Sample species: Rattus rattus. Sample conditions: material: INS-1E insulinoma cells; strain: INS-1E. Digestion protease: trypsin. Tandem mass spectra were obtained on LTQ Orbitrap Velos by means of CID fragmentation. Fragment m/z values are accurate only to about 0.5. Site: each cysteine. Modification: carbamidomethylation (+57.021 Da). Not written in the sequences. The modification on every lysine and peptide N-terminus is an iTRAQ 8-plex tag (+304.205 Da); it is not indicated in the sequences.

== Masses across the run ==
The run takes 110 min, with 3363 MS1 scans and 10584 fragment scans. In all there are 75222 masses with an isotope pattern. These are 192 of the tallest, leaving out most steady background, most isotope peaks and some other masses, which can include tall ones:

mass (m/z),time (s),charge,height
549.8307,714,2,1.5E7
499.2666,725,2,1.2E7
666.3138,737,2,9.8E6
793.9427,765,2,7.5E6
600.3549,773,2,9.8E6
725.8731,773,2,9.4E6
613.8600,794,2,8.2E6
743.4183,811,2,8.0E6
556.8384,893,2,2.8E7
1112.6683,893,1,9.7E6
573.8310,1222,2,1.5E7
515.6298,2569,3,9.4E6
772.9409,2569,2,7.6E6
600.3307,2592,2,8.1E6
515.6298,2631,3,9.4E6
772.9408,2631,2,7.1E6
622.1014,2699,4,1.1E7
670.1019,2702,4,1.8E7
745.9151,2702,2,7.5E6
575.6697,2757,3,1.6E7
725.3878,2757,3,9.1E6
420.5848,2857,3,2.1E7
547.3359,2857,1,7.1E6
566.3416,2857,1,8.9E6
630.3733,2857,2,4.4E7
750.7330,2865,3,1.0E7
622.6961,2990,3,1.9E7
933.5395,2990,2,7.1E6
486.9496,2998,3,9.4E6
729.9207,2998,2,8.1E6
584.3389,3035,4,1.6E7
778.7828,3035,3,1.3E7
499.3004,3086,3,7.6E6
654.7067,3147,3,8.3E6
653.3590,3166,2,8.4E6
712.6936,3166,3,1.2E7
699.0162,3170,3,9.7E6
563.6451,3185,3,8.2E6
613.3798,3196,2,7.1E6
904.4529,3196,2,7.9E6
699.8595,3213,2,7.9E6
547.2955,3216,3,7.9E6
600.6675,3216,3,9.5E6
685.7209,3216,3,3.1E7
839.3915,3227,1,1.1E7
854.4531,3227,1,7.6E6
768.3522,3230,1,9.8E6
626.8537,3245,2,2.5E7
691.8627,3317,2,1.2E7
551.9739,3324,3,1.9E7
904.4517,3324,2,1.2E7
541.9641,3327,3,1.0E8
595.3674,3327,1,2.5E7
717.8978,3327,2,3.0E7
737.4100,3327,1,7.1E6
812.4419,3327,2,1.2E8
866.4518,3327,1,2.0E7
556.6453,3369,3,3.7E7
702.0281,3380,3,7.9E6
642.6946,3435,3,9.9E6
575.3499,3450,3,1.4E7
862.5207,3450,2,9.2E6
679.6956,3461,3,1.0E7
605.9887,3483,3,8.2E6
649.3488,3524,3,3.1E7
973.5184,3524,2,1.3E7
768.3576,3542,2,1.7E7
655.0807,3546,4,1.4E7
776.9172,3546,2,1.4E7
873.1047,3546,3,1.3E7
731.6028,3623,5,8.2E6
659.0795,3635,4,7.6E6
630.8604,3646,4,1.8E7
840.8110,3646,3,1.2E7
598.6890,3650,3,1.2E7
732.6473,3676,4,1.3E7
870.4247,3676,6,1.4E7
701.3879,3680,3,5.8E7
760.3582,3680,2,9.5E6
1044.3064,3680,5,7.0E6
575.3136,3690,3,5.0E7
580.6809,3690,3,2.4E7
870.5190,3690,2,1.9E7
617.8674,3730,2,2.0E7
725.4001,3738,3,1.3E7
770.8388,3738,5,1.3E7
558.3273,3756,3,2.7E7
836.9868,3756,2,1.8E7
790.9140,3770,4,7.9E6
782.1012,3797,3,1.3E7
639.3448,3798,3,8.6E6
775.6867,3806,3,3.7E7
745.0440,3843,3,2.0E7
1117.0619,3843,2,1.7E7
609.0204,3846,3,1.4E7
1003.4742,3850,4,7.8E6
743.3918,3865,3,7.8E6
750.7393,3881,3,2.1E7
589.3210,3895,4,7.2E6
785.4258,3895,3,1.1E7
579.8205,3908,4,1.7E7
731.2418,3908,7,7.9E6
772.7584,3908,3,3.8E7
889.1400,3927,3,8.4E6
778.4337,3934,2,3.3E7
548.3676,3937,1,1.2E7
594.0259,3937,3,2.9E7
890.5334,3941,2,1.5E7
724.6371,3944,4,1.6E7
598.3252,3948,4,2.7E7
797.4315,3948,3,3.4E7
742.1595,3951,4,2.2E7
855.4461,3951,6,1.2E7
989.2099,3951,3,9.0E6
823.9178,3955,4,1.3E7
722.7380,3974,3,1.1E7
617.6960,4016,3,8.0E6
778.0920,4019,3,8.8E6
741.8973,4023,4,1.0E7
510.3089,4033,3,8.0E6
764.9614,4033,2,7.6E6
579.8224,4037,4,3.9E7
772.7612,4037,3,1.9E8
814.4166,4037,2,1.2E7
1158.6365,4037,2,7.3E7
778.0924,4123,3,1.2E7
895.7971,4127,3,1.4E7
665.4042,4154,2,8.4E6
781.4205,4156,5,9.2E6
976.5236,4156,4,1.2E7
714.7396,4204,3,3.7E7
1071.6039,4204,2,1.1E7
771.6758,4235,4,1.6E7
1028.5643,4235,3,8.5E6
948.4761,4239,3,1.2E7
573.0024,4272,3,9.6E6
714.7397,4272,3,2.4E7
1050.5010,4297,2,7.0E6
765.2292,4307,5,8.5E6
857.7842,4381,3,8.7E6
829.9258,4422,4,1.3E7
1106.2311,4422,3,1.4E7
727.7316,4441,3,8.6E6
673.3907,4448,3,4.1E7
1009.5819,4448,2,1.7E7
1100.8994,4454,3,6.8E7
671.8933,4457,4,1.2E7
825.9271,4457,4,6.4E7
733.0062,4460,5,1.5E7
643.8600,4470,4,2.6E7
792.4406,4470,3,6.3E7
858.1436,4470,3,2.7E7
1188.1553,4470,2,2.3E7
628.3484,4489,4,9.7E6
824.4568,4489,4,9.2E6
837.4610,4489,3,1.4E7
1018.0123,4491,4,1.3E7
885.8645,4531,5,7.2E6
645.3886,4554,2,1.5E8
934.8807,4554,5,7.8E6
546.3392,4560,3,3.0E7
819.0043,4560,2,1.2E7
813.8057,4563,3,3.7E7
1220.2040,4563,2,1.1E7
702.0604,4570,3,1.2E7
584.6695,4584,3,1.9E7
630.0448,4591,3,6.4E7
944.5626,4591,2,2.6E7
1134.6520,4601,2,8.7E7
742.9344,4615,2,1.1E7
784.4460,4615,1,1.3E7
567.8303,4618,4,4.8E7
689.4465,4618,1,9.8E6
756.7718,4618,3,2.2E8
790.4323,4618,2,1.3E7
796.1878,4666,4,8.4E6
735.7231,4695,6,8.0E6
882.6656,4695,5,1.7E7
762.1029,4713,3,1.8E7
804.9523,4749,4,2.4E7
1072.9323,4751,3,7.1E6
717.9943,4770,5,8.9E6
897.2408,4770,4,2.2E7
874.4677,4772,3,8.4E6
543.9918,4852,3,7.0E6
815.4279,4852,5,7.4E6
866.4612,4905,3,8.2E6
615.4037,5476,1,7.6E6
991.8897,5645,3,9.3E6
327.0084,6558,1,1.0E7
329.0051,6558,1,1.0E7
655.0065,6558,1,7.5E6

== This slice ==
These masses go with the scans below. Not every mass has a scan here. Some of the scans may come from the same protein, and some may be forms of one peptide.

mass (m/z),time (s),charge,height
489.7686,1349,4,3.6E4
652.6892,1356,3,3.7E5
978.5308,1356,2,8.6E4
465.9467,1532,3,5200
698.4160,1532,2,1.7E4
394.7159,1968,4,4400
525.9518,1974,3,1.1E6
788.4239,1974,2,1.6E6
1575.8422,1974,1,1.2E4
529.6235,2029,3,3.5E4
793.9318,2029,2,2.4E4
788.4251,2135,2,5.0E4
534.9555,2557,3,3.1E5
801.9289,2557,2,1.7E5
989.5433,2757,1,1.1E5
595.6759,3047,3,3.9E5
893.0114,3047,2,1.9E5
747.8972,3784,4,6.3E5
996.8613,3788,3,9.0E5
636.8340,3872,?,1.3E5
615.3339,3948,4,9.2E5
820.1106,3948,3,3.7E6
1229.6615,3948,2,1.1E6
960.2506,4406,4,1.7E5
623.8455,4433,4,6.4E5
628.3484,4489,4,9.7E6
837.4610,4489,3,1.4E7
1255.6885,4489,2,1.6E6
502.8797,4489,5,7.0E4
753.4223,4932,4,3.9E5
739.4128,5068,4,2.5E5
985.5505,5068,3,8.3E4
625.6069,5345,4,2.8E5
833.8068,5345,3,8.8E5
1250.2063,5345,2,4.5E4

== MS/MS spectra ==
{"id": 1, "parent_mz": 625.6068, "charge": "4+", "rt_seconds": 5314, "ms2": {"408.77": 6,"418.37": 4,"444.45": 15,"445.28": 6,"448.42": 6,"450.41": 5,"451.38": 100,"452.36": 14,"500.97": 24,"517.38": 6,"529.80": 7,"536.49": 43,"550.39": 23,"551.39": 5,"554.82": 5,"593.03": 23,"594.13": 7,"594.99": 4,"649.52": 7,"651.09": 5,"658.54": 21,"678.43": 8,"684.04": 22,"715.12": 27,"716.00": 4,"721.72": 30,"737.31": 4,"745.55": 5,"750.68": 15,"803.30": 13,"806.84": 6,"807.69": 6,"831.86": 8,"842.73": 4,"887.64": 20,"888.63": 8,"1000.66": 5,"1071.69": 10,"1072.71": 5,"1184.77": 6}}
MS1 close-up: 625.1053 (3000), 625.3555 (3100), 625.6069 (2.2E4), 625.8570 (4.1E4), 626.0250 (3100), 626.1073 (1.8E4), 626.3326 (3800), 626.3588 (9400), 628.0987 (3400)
Putative IDs:
1) LVLDAALALQEYGCQVK	0.99
Peak annotations: {"b1": 418.37, "b6(2+)": 444.45, "y5(2+)": 448.42, "y1": 451.38, "y1 iso1": 452.36, "b7(2+)": 500.97, "b2": 517.38, "y6(2+)": 529.80, "b8(2+)": 536.49, "y2": 550.39, "y2 iso1": 551.39, "b9(2+)": 593.03, "y8-H2O(2+)": 649.52, "y8(2+)": 658.54, "y3": 678.43, "y9(2+)": 715.12, "b11(2+)": 721.72, "b4": 745.55, "y10(2+)": 750.68, "b12(2+)": 803.30, "y11(2+)": 806.84, "b13(2+)": 831.86, "y12(2+)": 842.73, "b6": 887.64, "b6 iso1": 888.63, "b7": 1000.66, "b8": 1071.69, "b8 iso1": 1072.71, "b9": 1184.77}

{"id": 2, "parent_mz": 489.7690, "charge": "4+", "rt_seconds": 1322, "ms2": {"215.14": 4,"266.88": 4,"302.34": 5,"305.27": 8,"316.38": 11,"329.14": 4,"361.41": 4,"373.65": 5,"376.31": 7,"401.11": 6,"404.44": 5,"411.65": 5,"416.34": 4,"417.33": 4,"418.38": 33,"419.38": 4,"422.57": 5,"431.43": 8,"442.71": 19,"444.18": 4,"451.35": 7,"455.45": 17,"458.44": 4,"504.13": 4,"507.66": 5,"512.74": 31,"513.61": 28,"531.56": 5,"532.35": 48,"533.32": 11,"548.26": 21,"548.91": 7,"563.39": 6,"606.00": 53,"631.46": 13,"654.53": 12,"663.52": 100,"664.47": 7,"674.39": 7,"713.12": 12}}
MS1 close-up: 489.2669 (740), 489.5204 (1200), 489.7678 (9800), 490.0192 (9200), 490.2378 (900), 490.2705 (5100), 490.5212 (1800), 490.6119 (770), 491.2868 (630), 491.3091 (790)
Putative IDs:
1) LNVDDADSTKNR	0.99
Peak annotations: {"b3(2+)": 316.38, "b1": 418.38, "b1 iso1": 419.38, "b5(2+)": 431.43, "y9(3+)": 442.71, "y5(2+)": 455.45, "y6(2+)": 512.74, "b2": 532.35, "b2 iso1": 533.32, "y7(2+)": 548.26, "y8(2+)": 606.00, "b3": 631.46, "y9-H2O(2+)": 654.53, "y9(2+)": 663.52, "y10(2+)": 713.12}

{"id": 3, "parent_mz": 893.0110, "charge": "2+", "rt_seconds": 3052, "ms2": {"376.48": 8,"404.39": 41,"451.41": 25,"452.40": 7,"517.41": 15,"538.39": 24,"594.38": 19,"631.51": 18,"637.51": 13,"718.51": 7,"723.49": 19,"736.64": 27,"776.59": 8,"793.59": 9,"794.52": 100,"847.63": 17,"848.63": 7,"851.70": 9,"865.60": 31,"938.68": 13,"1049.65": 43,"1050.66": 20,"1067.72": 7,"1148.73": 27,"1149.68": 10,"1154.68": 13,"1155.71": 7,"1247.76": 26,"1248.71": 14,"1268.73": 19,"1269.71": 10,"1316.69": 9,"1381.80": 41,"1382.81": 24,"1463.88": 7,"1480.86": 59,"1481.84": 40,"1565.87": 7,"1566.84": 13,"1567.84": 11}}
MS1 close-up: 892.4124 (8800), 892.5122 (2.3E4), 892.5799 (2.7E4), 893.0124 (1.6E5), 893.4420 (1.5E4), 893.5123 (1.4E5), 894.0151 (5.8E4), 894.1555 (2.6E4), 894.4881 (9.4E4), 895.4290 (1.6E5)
Putative IDs:
1) VLNSESDVVSK	0.99
Peak annotations: {"a1": 376.48, "b1": 404.39, "y1": 451.41, "y1 iso1": 452.40, "b2": 517.41, "y2": 538.39, "b3": 631.51, "y3": 637.51, "b4": 718.51, "y4": 736.64, "b5": 847.63, "b5 iso1": 848.63, "y5": 851.70, "y6": 938.68, "b7": 1049.65, "y7": 1067.72, "b8": 1148.73, "b8 iso1": 1149.68, "y8": 1154.68, "y8 iso1": 1155.71, "b9": 1247.76, "b9 iso1": 1248.71, "y9": 1268.73, "y9 iso1": 1269.71, "b10-H2O": 1316.69, "y10": 1381.80, "y10 iso1": 1382.81}

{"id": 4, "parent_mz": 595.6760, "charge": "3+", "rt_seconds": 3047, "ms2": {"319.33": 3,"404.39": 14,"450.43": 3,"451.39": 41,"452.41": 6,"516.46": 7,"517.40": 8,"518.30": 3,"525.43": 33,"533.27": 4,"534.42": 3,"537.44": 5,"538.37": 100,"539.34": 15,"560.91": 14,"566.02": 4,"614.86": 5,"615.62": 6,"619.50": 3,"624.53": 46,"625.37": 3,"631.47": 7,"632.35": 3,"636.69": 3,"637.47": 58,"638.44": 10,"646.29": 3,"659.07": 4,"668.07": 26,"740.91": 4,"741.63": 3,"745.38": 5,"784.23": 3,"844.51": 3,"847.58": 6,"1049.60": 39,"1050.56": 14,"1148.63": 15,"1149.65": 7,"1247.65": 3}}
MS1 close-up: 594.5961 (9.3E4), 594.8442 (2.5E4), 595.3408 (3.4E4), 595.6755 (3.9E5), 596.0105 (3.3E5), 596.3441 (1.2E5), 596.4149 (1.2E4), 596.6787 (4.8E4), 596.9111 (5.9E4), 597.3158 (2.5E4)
The same neutral mass as scan 3, in a different charge state and at about the same time. Recurring here: that scan's b3, b5, b7, b8, b9, y1, y2 and y3.
Putative IDs:
1) VLNSESDVVSK	0.99
Peak annotations: {"y3(2+)": 319.33, "b1": 404.39, "y1": 451.39, "y1 iso1": 452.41, "b7-H2O(2+)": 516.46, "b2": 517.40, "b2 iso1": 518.30, "b7(2+)": 525.43, "y2": 538.37, "y2 iso1": 539.34, "b8-H2O(2+)": 566.02, "y3-H2O": 619.50, "b9(2+)": 624.53, "b3": 631.47, "b3 iso1": 632.35, "y3": 637.47, "y3 iso1": 638.44, "b10-H2O(2+)": 659.07, "b10(2+)": 668.07, "b5": 847.58, "b7": 1049.60, "b7 iso1": 1050.56, "b8": 1148.63, "b8 iso1": 1149.65, "b9": 1247.65}

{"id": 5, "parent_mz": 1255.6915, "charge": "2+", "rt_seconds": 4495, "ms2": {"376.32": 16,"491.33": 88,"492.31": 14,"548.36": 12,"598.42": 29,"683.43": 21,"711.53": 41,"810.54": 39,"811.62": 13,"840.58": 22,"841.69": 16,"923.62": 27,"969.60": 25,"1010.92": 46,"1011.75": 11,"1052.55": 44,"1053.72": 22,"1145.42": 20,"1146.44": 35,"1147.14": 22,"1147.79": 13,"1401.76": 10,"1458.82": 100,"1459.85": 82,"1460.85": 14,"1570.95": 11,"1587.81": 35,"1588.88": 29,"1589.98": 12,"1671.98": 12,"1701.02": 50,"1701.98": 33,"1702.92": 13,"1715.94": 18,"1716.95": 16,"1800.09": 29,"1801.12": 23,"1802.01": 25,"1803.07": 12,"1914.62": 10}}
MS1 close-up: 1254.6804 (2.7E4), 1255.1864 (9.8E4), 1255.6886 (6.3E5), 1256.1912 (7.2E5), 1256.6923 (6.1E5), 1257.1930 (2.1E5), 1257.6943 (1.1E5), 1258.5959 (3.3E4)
Putative IDs:
1) ADGYVLEGKELEFYLR	0.99
Peak annotations: {"b1": 376.32, "b2": 491.33, "b2 iso1": 492.31, "b3": 548.36, "y4": 598.42, "a4": 683.43, "b4": 711.53, "b5": 810.54, "b5 iso1": 811.62, "y6": 840.58, "b6": 923.62, "y7": 969.60, "y14(2+)": 1010.92, "b7": 1052.55, "b7 iso1": 1053.72, "y8": 1401.76, "y9": 1458.82, "y9 iso1": 1459.85, "y10-NH3": 1570.95, "y10": 1587.81, "y10 iso1": 1588.88, "y11": 1701.02, "y11 iso1": 1701.98, "y12": 1800.09, "y12 iso1": 1801.12}

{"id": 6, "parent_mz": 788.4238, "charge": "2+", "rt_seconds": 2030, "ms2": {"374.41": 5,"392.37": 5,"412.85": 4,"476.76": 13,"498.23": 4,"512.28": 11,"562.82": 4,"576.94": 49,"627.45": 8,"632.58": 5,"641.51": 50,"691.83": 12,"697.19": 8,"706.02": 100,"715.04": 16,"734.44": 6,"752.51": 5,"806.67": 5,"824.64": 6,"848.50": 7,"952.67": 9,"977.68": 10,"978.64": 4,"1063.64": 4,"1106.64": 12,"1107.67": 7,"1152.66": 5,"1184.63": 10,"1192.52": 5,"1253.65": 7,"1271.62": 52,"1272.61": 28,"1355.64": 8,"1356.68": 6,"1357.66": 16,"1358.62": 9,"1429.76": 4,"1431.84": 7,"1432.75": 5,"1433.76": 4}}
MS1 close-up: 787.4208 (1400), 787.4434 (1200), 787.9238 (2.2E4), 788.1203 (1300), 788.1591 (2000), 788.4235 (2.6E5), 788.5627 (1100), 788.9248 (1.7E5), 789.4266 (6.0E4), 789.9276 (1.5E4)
Putative IDs:
1) SKQAEEEF	0.99
Peak annotations: {"b1": 392.37, "b4(2+)": 512.28, "b5(2+)": 576.94, "b6(2+)": 641.51, "b7(2+)": 706.02, "y6-H2O": 734.44, "y6": 752.51, "b2-H2O": 806.67, "b2": 824.64, "b3": 952.67, "b5": 1152.66, "y7": 1184.63}

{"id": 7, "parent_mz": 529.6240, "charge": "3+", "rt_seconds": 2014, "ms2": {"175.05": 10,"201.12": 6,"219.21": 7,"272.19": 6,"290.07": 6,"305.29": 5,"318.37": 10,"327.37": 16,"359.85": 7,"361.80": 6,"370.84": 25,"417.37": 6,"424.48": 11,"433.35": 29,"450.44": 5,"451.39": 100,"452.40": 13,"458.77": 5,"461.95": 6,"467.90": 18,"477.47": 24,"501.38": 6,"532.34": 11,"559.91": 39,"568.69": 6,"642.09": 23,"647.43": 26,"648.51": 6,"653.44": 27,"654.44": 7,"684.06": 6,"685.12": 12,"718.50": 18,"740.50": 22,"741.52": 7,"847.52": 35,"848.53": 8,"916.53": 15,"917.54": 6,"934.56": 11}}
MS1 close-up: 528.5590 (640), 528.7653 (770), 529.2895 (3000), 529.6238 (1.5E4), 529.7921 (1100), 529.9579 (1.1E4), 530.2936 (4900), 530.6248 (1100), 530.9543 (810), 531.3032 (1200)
Putative IDs:
1) QVDAESW(ox)K	0.90
Peak annotations: {"y2(2+)": 327.37, "b4(2+)": 359.85, "y3(2+)": 370.84, "b5(2+)": 424.48, "b1": 433.35, "y1": 451.39, "y1 iso1": 452.40, "b6-H2O(2+)": 458.77, "y5-H2O(2+)": 461.95, "b6(2+)": 467.90, "b2": 532.34, "b7-H2O(2+)": 559.91, "b3": 647.43, "b3 iso1": 648.51, "y2": 653.44, "y2 iso1": 654.44, "b4": 718.50, "y3": 740.50, "y3 iso1": 741.52, "b5": 847.52, "b5 iso1": 848.53, "b6-H2O": 916.53, "b6": 934.56}

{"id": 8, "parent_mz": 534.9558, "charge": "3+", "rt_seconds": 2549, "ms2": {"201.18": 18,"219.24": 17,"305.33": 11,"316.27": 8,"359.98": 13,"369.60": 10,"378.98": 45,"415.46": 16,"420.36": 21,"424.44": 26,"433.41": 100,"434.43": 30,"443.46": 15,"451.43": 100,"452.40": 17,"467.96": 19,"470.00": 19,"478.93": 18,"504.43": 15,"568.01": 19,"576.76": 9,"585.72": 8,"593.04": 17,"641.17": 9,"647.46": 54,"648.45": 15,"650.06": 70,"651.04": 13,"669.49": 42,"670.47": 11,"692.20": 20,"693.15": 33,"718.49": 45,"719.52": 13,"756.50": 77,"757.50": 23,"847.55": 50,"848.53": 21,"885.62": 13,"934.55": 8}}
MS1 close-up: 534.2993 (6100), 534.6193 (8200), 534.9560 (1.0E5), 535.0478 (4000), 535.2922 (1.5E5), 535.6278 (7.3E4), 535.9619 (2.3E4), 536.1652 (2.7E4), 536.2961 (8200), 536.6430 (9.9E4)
Relative to scan 7, this peptide measures about 16.00 Da heavier. The peaks in common include scan 7's b3, b4, b4(2+), b5, b5(2+), b6, b6(2+) and y1. Moved by the same mass, divided by the ion's charge: that scan's y2 to 669.49, y3 to 756.50, y3(2+) to 378.98.
Putative IDs:
1) QVDAESW(diox)K	0.90
Peak annotations: {"b4(2+)": 359.98, "y3(2+)": 378.98, "b5-H2O(2+)": 415.46, "b5(2+)": 424.44, "b1": 433.41, "b1 iso1": 434.43, "y4(2+)": 443.46, "y1": 451.43, "y1 iso1": 452.40, "b6(2+)": 467.96, "y5-H2O(2+)": 470.00, "y5(2+)": 478.93, "a2": 504.43, "b7-H2O(2+)": 568.01, "b7(2+) or y7-H2O(2+)": 576.76, "b3": 647.46, "b3 iso1": 648.45, "y2": 669.49, "y2 iso1": 670.47, "b4": 718.49, "b4 iso1": 719.52, "y3": 756.50, "y3 iso1": 757.50, "b5": 847.55, "b5 iso1": 848.53, "y4": 885.62, "b6": 934.55}

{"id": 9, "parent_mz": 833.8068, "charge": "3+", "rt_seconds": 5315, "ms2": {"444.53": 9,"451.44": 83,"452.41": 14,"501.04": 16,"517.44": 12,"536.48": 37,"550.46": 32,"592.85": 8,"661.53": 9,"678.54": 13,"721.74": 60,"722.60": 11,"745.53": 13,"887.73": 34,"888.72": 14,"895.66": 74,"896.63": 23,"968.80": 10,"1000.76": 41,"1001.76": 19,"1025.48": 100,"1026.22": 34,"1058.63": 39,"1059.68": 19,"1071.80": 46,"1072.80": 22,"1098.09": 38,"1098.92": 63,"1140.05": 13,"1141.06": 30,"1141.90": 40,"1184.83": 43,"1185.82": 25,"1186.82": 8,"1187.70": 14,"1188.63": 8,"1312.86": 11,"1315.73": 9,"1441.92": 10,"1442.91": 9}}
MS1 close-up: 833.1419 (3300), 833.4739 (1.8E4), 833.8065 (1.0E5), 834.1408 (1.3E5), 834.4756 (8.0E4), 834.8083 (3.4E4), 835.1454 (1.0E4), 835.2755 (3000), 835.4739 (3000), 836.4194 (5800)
The same neutral mass as scan 1, at another charge and at about the same time. The peaks in common include that scan's b8, b8(2+), b9, b9(2+), b11(2+), y1, y2 and y3.
Putative IDs:
1) LVLDAALALQEYGCQVK	0.99
Peak annotations: {"b6(2+)": 444.53, "y1": 451.44, "y1 iso1": 452.41, "b7(2+)": 501.04, "b2": 517.44, "b8(2+)": 536.48, "y2": 550.46, "b9(2+)": 592.85, "y3-NH3": 661.53, "y3": 678.54, "b11(2+)": 721.74, "b4": 745.53, "b6": 887.73, "b6 iso1": 888.72, "y5": 895.66, "y5 iso1": 896.63, "b7": 1000.76, "b7 iso1": 1001.76, "b16(2+)": 1025.48, "y6": 1058.63, "y6 iso1": 1059.68, "b8": 1071.80, "b8 iso1": 1072.80, "b9": 1184.83, "b9 iso1": 1185.82, "y7": 1187.70, "y7 iso1": 1188.63, "b10": 1312.86, "y8": 1315.73, "b11": 1441.92, "b11 iso1": 1442.91}

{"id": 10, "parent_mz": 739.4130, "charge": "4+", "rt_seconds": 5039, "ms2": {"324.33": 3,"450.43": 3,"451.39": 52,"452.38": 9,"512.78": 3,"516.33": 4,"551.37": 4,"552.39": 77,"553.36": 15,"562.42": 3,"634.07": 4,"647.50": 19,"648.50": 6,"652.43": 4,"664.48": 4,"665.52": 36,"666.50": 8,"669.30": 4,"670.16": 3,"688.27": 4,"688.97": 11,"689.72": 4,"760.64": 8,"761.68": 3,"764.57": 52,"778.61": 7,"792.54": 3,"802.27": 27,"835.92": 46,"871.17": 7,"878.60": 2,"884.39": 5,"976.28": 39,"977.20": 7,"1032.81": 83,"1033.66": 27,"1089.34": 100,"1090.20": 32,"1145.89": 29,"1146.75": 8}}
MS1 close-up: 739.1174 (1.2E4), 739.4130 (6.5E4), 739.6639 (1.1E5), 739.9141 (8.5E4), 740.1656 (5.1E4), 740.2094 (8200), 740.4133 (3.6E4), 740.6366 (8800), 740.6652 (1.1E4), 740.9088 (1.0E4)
Putative IDs:
1) EGSDVYEENLHYPLLLILTK	0.90
Peak annotations: {"y1": 451.39, "y1 iso1": 452.38, "y2": 552.39, "y2 iso1": 553.36, "y3-H2O": 647.50, "y3": 665.52, "y3 iso1": 666.50, "y4-H2O": 760.64, "y4-H2O iso1": 761.68, "y4": 778.61, "b5": 792.54, "b12(2+)": 871.17, "b14(2+)": 976.28, "b15(2+)": 1032.81, "b16(2+)": 1089.34, "b17(2+)": 1145.89}

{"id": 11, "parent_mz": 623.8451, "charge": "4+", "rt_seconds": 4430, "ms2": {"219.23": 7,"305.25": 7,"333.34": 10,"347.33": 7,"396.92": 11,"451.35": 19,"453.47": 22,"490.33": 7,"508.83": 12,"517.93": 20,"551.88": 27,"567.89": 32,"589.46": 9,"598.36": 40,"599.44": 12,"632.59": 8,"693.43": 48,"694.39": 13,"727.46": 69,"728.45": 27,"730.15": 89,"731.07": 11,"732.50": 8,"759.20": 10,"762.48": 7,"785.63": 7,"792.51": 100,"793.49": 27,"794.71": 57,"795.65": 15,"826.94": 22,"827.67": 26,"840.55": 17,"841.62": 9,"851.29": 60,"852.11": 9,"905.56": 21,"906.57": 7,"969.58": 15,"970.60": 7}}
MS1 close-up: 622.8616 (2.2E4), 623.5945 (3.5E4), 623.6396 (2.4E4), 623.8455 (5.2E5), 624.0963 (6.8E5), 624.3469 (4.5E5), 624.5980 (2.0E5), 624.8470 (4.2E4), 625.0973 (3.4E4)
Against scan 5, this peptide measures about 18.02 Da lighter. Shared peaks include that scan's y4, y6 and y7. Shifted by that mass: that scan's b4 to 693.43, b5 to 792.51, b6 to 905.56.
Putative IDs:
1) AD(-h2o)GYVLEGKELEFYLR	0.85
Peak annotations: {"b4(2+)": 347.33, "b5(2+)": 396.92, "y3": 451.35, "b6(2+)": 453.47, "b7(2+)": 517.93, "y11(3+)": 567.89, "y4": 598.36, "y4 iso1": 599.44, "b4": 693.43, "b4 iso1": 694.39, "y5": 727.46, "y5 iso1": 728.45, "y9(2+)": 730.15, "b9(2+)": 762.48, "y10-H2O(2+)": 785.63, "b5": 792.51, "b5 iso1": 793.49, "y10(2+)": 794.71, "b10(2+)": 826.94, "y6": 840.55, "y6 iso1": 841.62, "y11(2+)": 851.29, "b6": 905.56, "b6 iso1": 906.57, "y7": 969.58, "y7 iso1": 970.60}

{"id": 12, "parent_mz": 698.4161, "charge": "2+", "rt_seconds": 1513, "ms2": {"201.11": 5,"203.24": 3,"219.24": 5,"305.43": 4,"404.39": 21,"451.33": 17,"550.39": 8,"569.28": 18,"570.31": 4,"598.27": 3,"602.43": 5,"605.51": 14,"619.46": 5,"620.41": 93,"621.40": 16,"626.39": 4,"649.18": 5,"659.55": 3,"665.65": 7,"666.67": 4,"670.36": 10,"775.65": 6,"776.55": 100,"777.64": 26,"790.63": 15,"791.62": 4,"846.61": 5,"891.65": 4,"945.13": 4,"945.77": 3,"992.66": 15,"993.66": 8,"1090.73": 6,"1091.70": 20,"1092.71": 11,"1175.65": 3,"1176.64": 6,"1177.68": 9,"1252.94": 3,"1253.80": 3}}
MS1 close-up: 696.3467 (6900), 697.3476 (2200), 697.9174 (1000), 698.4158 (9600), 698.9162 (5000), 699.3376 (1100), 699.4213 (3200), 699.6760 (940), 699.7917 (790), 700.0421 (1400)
Putative IDs:
1) VTDPEVK	0.95
Peak annotations: {"b1": 404.39, "y1": 451.33, "y2": 550.39, "b3-H2O": 602.43, "b3": 620.41, "b3 iso1": 621.40, "y4": 776.55, "y4 iso1": 777.64, "b5": 846.61, "y5": 891.65, "b6": 945.77, "y6": 992.66, "y6 iso1": 993.66}

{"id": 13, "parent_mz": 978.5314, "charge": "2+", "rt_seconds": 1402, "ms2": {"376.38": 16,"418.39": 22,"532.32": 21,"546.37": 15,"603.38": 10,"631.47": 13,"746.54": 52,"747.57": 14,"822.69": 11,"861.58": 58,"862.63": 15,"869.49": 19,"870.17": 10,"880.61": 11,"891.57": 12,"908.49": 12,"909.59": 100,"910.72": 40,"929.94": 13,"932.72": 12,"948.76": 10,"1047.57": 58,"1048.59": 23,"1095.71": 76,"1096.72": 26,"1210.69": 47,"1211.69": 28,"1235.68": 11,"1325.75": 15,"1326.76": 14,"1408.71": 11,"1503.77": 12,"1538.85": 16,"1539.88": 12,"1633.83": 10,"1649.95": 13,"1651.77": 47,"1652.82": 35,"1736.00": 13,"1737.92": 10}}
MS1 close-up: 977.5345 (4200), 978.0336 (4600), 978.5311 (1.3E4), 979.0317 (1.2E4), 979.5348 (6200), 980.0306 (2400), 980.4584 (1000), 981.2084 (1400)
The same neutral mass as scan 2, in a different charge state. Shared peaks include scan 2's b1, b2 and b3.
Putative IDs:
1) LNVDDADSTKNR	0.99
Peak annotations: {"b1": 418.39, "b2": 532.32, "a3": 603.38, "b3": 631.47, "b4": 746.54, "b4 iso1": 747.57, "y4": 822.69, "b5": 861.58, "b5 iso1": 862.63, "y5-H2O or b11(2+)": 891.57, "y5": 909.59, "y5 iso1": 910.72, "b7": 1047.57, "b7 iso1": 1048.59, "y7": 1095.71, "y7 iso1": 1096.72, "y8": 1210.69, "y8 iso1": 1211.69, "b9": 1235.68, "y9": 1325.75, "y9 iso1": 1326.76, "y11": 1538.85, "y11 iso1": 1539.88, "b10-H2O": 1649.95}

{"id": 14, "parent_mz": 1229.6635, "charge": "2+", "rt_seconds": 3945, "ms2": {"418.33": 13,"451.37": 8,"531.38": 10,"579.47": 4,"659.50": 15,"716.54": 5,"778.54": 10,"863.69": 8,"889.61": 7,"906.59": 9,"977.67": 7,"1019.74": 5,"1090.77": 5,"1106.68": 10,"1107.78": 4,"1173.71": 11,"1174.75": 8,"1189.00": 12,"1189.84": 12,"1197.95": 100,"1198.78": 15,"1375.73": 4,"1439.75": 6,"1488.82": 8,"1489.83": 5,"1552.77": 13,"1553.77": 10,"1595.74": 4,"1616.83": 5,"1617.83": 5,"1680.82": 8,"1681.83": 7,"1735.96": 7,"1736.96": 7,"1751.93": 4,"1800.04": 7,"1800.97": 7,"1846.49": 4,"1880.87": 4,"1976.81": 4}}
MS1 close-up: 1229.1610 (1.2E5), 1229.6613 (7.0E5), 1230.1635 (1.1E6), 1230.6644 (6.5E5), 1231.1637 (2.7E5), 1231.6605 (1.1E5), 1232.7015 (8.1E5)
Putative IDs:
1) LLQGFNEDM(ox)AIQAQQK	0.99
Peak annotations: {"b1": 418.33, "y1": 451.37, "b2": 531.38, "y2": 579.47, "b3": 659.50, "b4": 716.54, "y4": 778.54, "b5": 863.69, "y5-NH3": 889.61, "y5": 906.59, "b6": 977.67, "y6": 1019.74, "y7": 1090.77, "b7": 1106.68, "b7 iso1": 1107.78, "b10": 1439.75, "b11": 1552.77, "b11 iso1": 1553.77, "y11": 1595.74, "b12": 1680.82, "b12 iso1": 1681.83, "b13": 1751.93, "y13": 1800.04, "y13 iso1": 1800.97}

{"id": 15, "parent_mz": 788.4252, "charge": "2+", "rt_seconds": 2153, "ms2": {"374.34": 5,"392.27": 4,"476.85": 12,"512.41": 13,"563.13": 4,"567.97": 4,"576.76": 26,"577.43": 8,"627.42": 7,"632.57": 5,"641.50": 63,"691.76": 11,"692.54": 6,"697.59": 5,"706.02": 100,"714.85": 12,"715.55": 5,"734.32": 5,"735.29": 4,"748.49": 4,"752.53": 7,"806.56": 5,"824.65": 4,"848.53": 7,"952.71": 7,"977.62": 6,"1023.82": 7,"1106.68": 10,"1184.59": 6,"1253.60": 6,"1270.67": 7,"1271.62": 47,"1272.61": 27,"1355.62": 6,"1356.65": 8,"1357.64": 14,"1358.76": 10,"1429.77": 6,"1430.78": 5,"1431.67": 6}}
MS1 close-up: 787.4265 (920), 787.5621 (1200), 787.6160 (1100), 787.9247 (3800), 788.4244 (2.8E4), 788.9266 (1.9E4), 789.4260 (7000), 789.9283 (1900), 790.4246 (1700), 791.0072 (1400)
The same precursor as scan 6, but 2 min later. Shared peaks include that scan's b2, b3, b4(2+), b5(2+), b6(2+), b7(2+), y6 and y7.
Putative IDs:
1) SKQAEEEF	0.99
Peak annotations: {"b1": 392.27, "b4(2+)": 512.41, "b5(2+)": 576.76, "b6(2+)": 641.50, "b7(2+)": 706.02, "y6-H2O": 734.32, "y6": 752.53, "b2-H2O": 806.56, "b2": 824.65, "b3": 952.71, "b4": 1023.82, "y7": 1184.59}

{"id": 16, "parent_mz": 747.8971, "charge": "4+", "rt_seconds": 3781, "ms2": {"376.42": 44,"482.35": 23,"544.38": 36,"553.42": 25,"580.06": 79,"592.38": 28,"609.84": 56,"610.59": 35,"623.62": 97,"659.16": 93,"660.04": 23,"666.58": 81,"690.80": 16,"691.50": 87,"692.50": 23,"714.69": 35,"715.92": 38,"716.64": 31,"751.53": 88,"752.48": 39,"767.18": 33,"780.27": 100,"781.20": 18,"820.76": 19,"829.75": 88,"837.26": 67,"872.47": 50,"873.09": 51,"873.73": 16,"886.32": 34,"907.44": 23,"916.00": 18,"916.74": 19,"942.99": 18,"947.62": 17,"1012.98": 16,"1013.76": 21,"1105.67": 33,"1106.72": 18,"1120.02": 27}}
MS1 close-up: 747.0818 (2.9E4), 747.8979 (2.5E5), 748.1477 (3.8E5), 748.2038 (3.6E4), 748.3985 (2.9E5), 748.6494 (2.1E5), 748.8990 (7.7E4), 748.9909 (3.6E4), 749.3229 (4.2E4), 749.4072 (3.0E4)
Putative IDs:
1) TADVPTSELLVNQASPNPVPGDGLHR	0.90
Peak annotations: {"y7(2+)": 376.42, "y4": 482.35, "y16(3+) or b8(2+)": 553.42, "y11(2+)": 580.06, "b3": 592.38, "y12(2+)": 623.62, "y13(2+)": 659.16, "b4": 691.50, "b4 iso1": 692.50, "y7": 751.53, "y7 iso1": 752.48, "y22(3+)": 767.18, "y15(2+)": 780.27, "y16-H2O(2+)": 820.76, "y16(2+)": 829.75, "b13(2+)": 837.26, "b14(2+)": 872.47, "y17(2+)": 886.32, "b15(2+)": 916.00, "y18(2+)": 942.99, "y9": 947.62, "b8": 1105.67, "b8 iso1": 1106.72, "b19(2+)": 1120.02}

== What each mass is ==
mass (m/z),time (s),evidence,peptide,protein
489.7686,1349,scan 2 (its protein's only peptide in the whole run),LNVDDADSTKNR,Scg3 (rests on one peptide)
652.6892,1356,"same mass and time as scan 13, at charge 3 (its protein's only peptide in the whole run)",LNVDDADSTKNR,Scg3 (rests on one peptide)
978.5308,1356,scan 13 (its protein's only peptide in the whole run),LNVDDADSTKNR,Scg3 (rests on one peptide)
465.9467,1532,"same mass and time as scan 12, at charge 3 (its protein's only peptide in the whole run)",VTDPEVK,Wnk3 (rests on one peptide)
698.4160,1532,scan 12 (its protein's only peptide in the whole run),VTDPEVK,Wnk3 (rests on one peptide)
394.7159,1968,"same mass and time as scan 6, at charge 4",SKQAEEEF,Tars1
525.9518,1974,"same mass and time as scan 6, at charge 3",SKQAEEEF,Tars1
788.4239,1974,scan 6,SKQAEEEF,Tars1
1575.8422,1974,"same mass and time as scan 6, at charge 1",SKQAEEEF,Tars1
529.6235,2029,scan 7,QVDAESW(ox)K,Tars1
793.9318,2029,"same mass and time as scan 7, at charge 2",QVDAESW(ox)K,Tars1
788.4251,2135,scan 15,SKQAEEEF,Tars1
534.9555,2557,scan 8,QVDAESW(diox)K,Tars1
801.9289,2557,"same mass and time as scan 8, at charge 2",QVDAESW(diox)K,Tars1
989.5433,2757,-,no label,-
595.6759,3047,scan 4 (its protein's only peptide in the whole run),VLNSESDVVSK,Qsox1 (rests on one peptide)
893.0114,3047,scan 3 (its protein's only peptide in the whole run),VLNSESDVVSK,Qsox1 (rests on one peptide)
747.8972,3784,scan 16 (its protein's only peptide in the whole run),TADVPTSELLVNQASPNPVPGDGLHR,Toe1 (rests on one peptide)
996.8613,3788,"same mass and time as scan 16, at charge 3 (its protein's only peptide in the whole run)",TADVPTSELLVNQASPNPVPGDGLHR,Toe1 (rests on one peptide)
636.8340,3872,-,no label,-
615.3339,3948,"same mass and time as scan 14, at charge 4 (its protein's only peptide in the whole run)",LLQGFNEDM(ox)AIQAQQK,Hat1 (rests on one peptide)
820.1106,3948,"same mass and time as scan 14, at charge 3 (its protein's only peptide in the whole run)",LLQGFNEDM(ox)AIQAQQK,Hat1 (rests on one peptide)
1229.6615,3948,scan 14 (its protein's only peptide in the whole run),LLQGFNEDM(ox)AIQAQQK,Hat1 (rests on one peptide)
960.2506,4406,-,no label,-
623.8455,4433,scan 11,AD(-h2o)GYVLEGKELEFYLR,Rps8
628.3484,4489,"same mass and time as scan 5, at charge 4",ADGYVLEGKELEFYLR,Rps8
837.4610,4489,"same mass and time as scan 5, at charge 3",ADGYVLEGKELEFYLR,Rps8
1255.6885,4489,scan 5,ADGYVLEGKELEFYLR,Rps8
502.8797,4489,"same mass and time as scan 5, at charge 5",ADGYVLEGKELEFYLR,Rps8
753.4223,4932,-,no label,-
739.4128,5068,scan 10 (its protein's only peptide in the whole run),EGSDVYEENLHYPLLLILTK,Camkmt (rests on one peptide)
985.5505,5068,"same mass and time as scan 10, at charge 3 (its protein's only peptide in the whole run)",EGSDVYEENLHYPLLLILTK,Camkmt (rests on one peptide)
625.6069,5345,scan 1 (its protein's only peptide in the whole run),LVLDAALALQEYGCQVK,Alg2 (rests on one peptide)
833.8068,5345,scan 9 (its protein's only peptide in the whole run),LVLDAALALQEYGCQVK,Alg2 (rests on one peptide)
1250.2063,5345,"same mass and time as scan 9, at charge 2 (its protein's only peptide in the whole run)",LVLDAALALQEYGCQVK,Alg2 (rests on one peptide)

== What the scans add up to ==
- Scans 6, 7, 8 and 15: 2 peptides of Threonine--tRNA ligase 1, cytoplasmic (Tars1, Q5XHY5, Rattus norvegicus). These scans cover residues 64-71 and 688-695 of its 695 residues.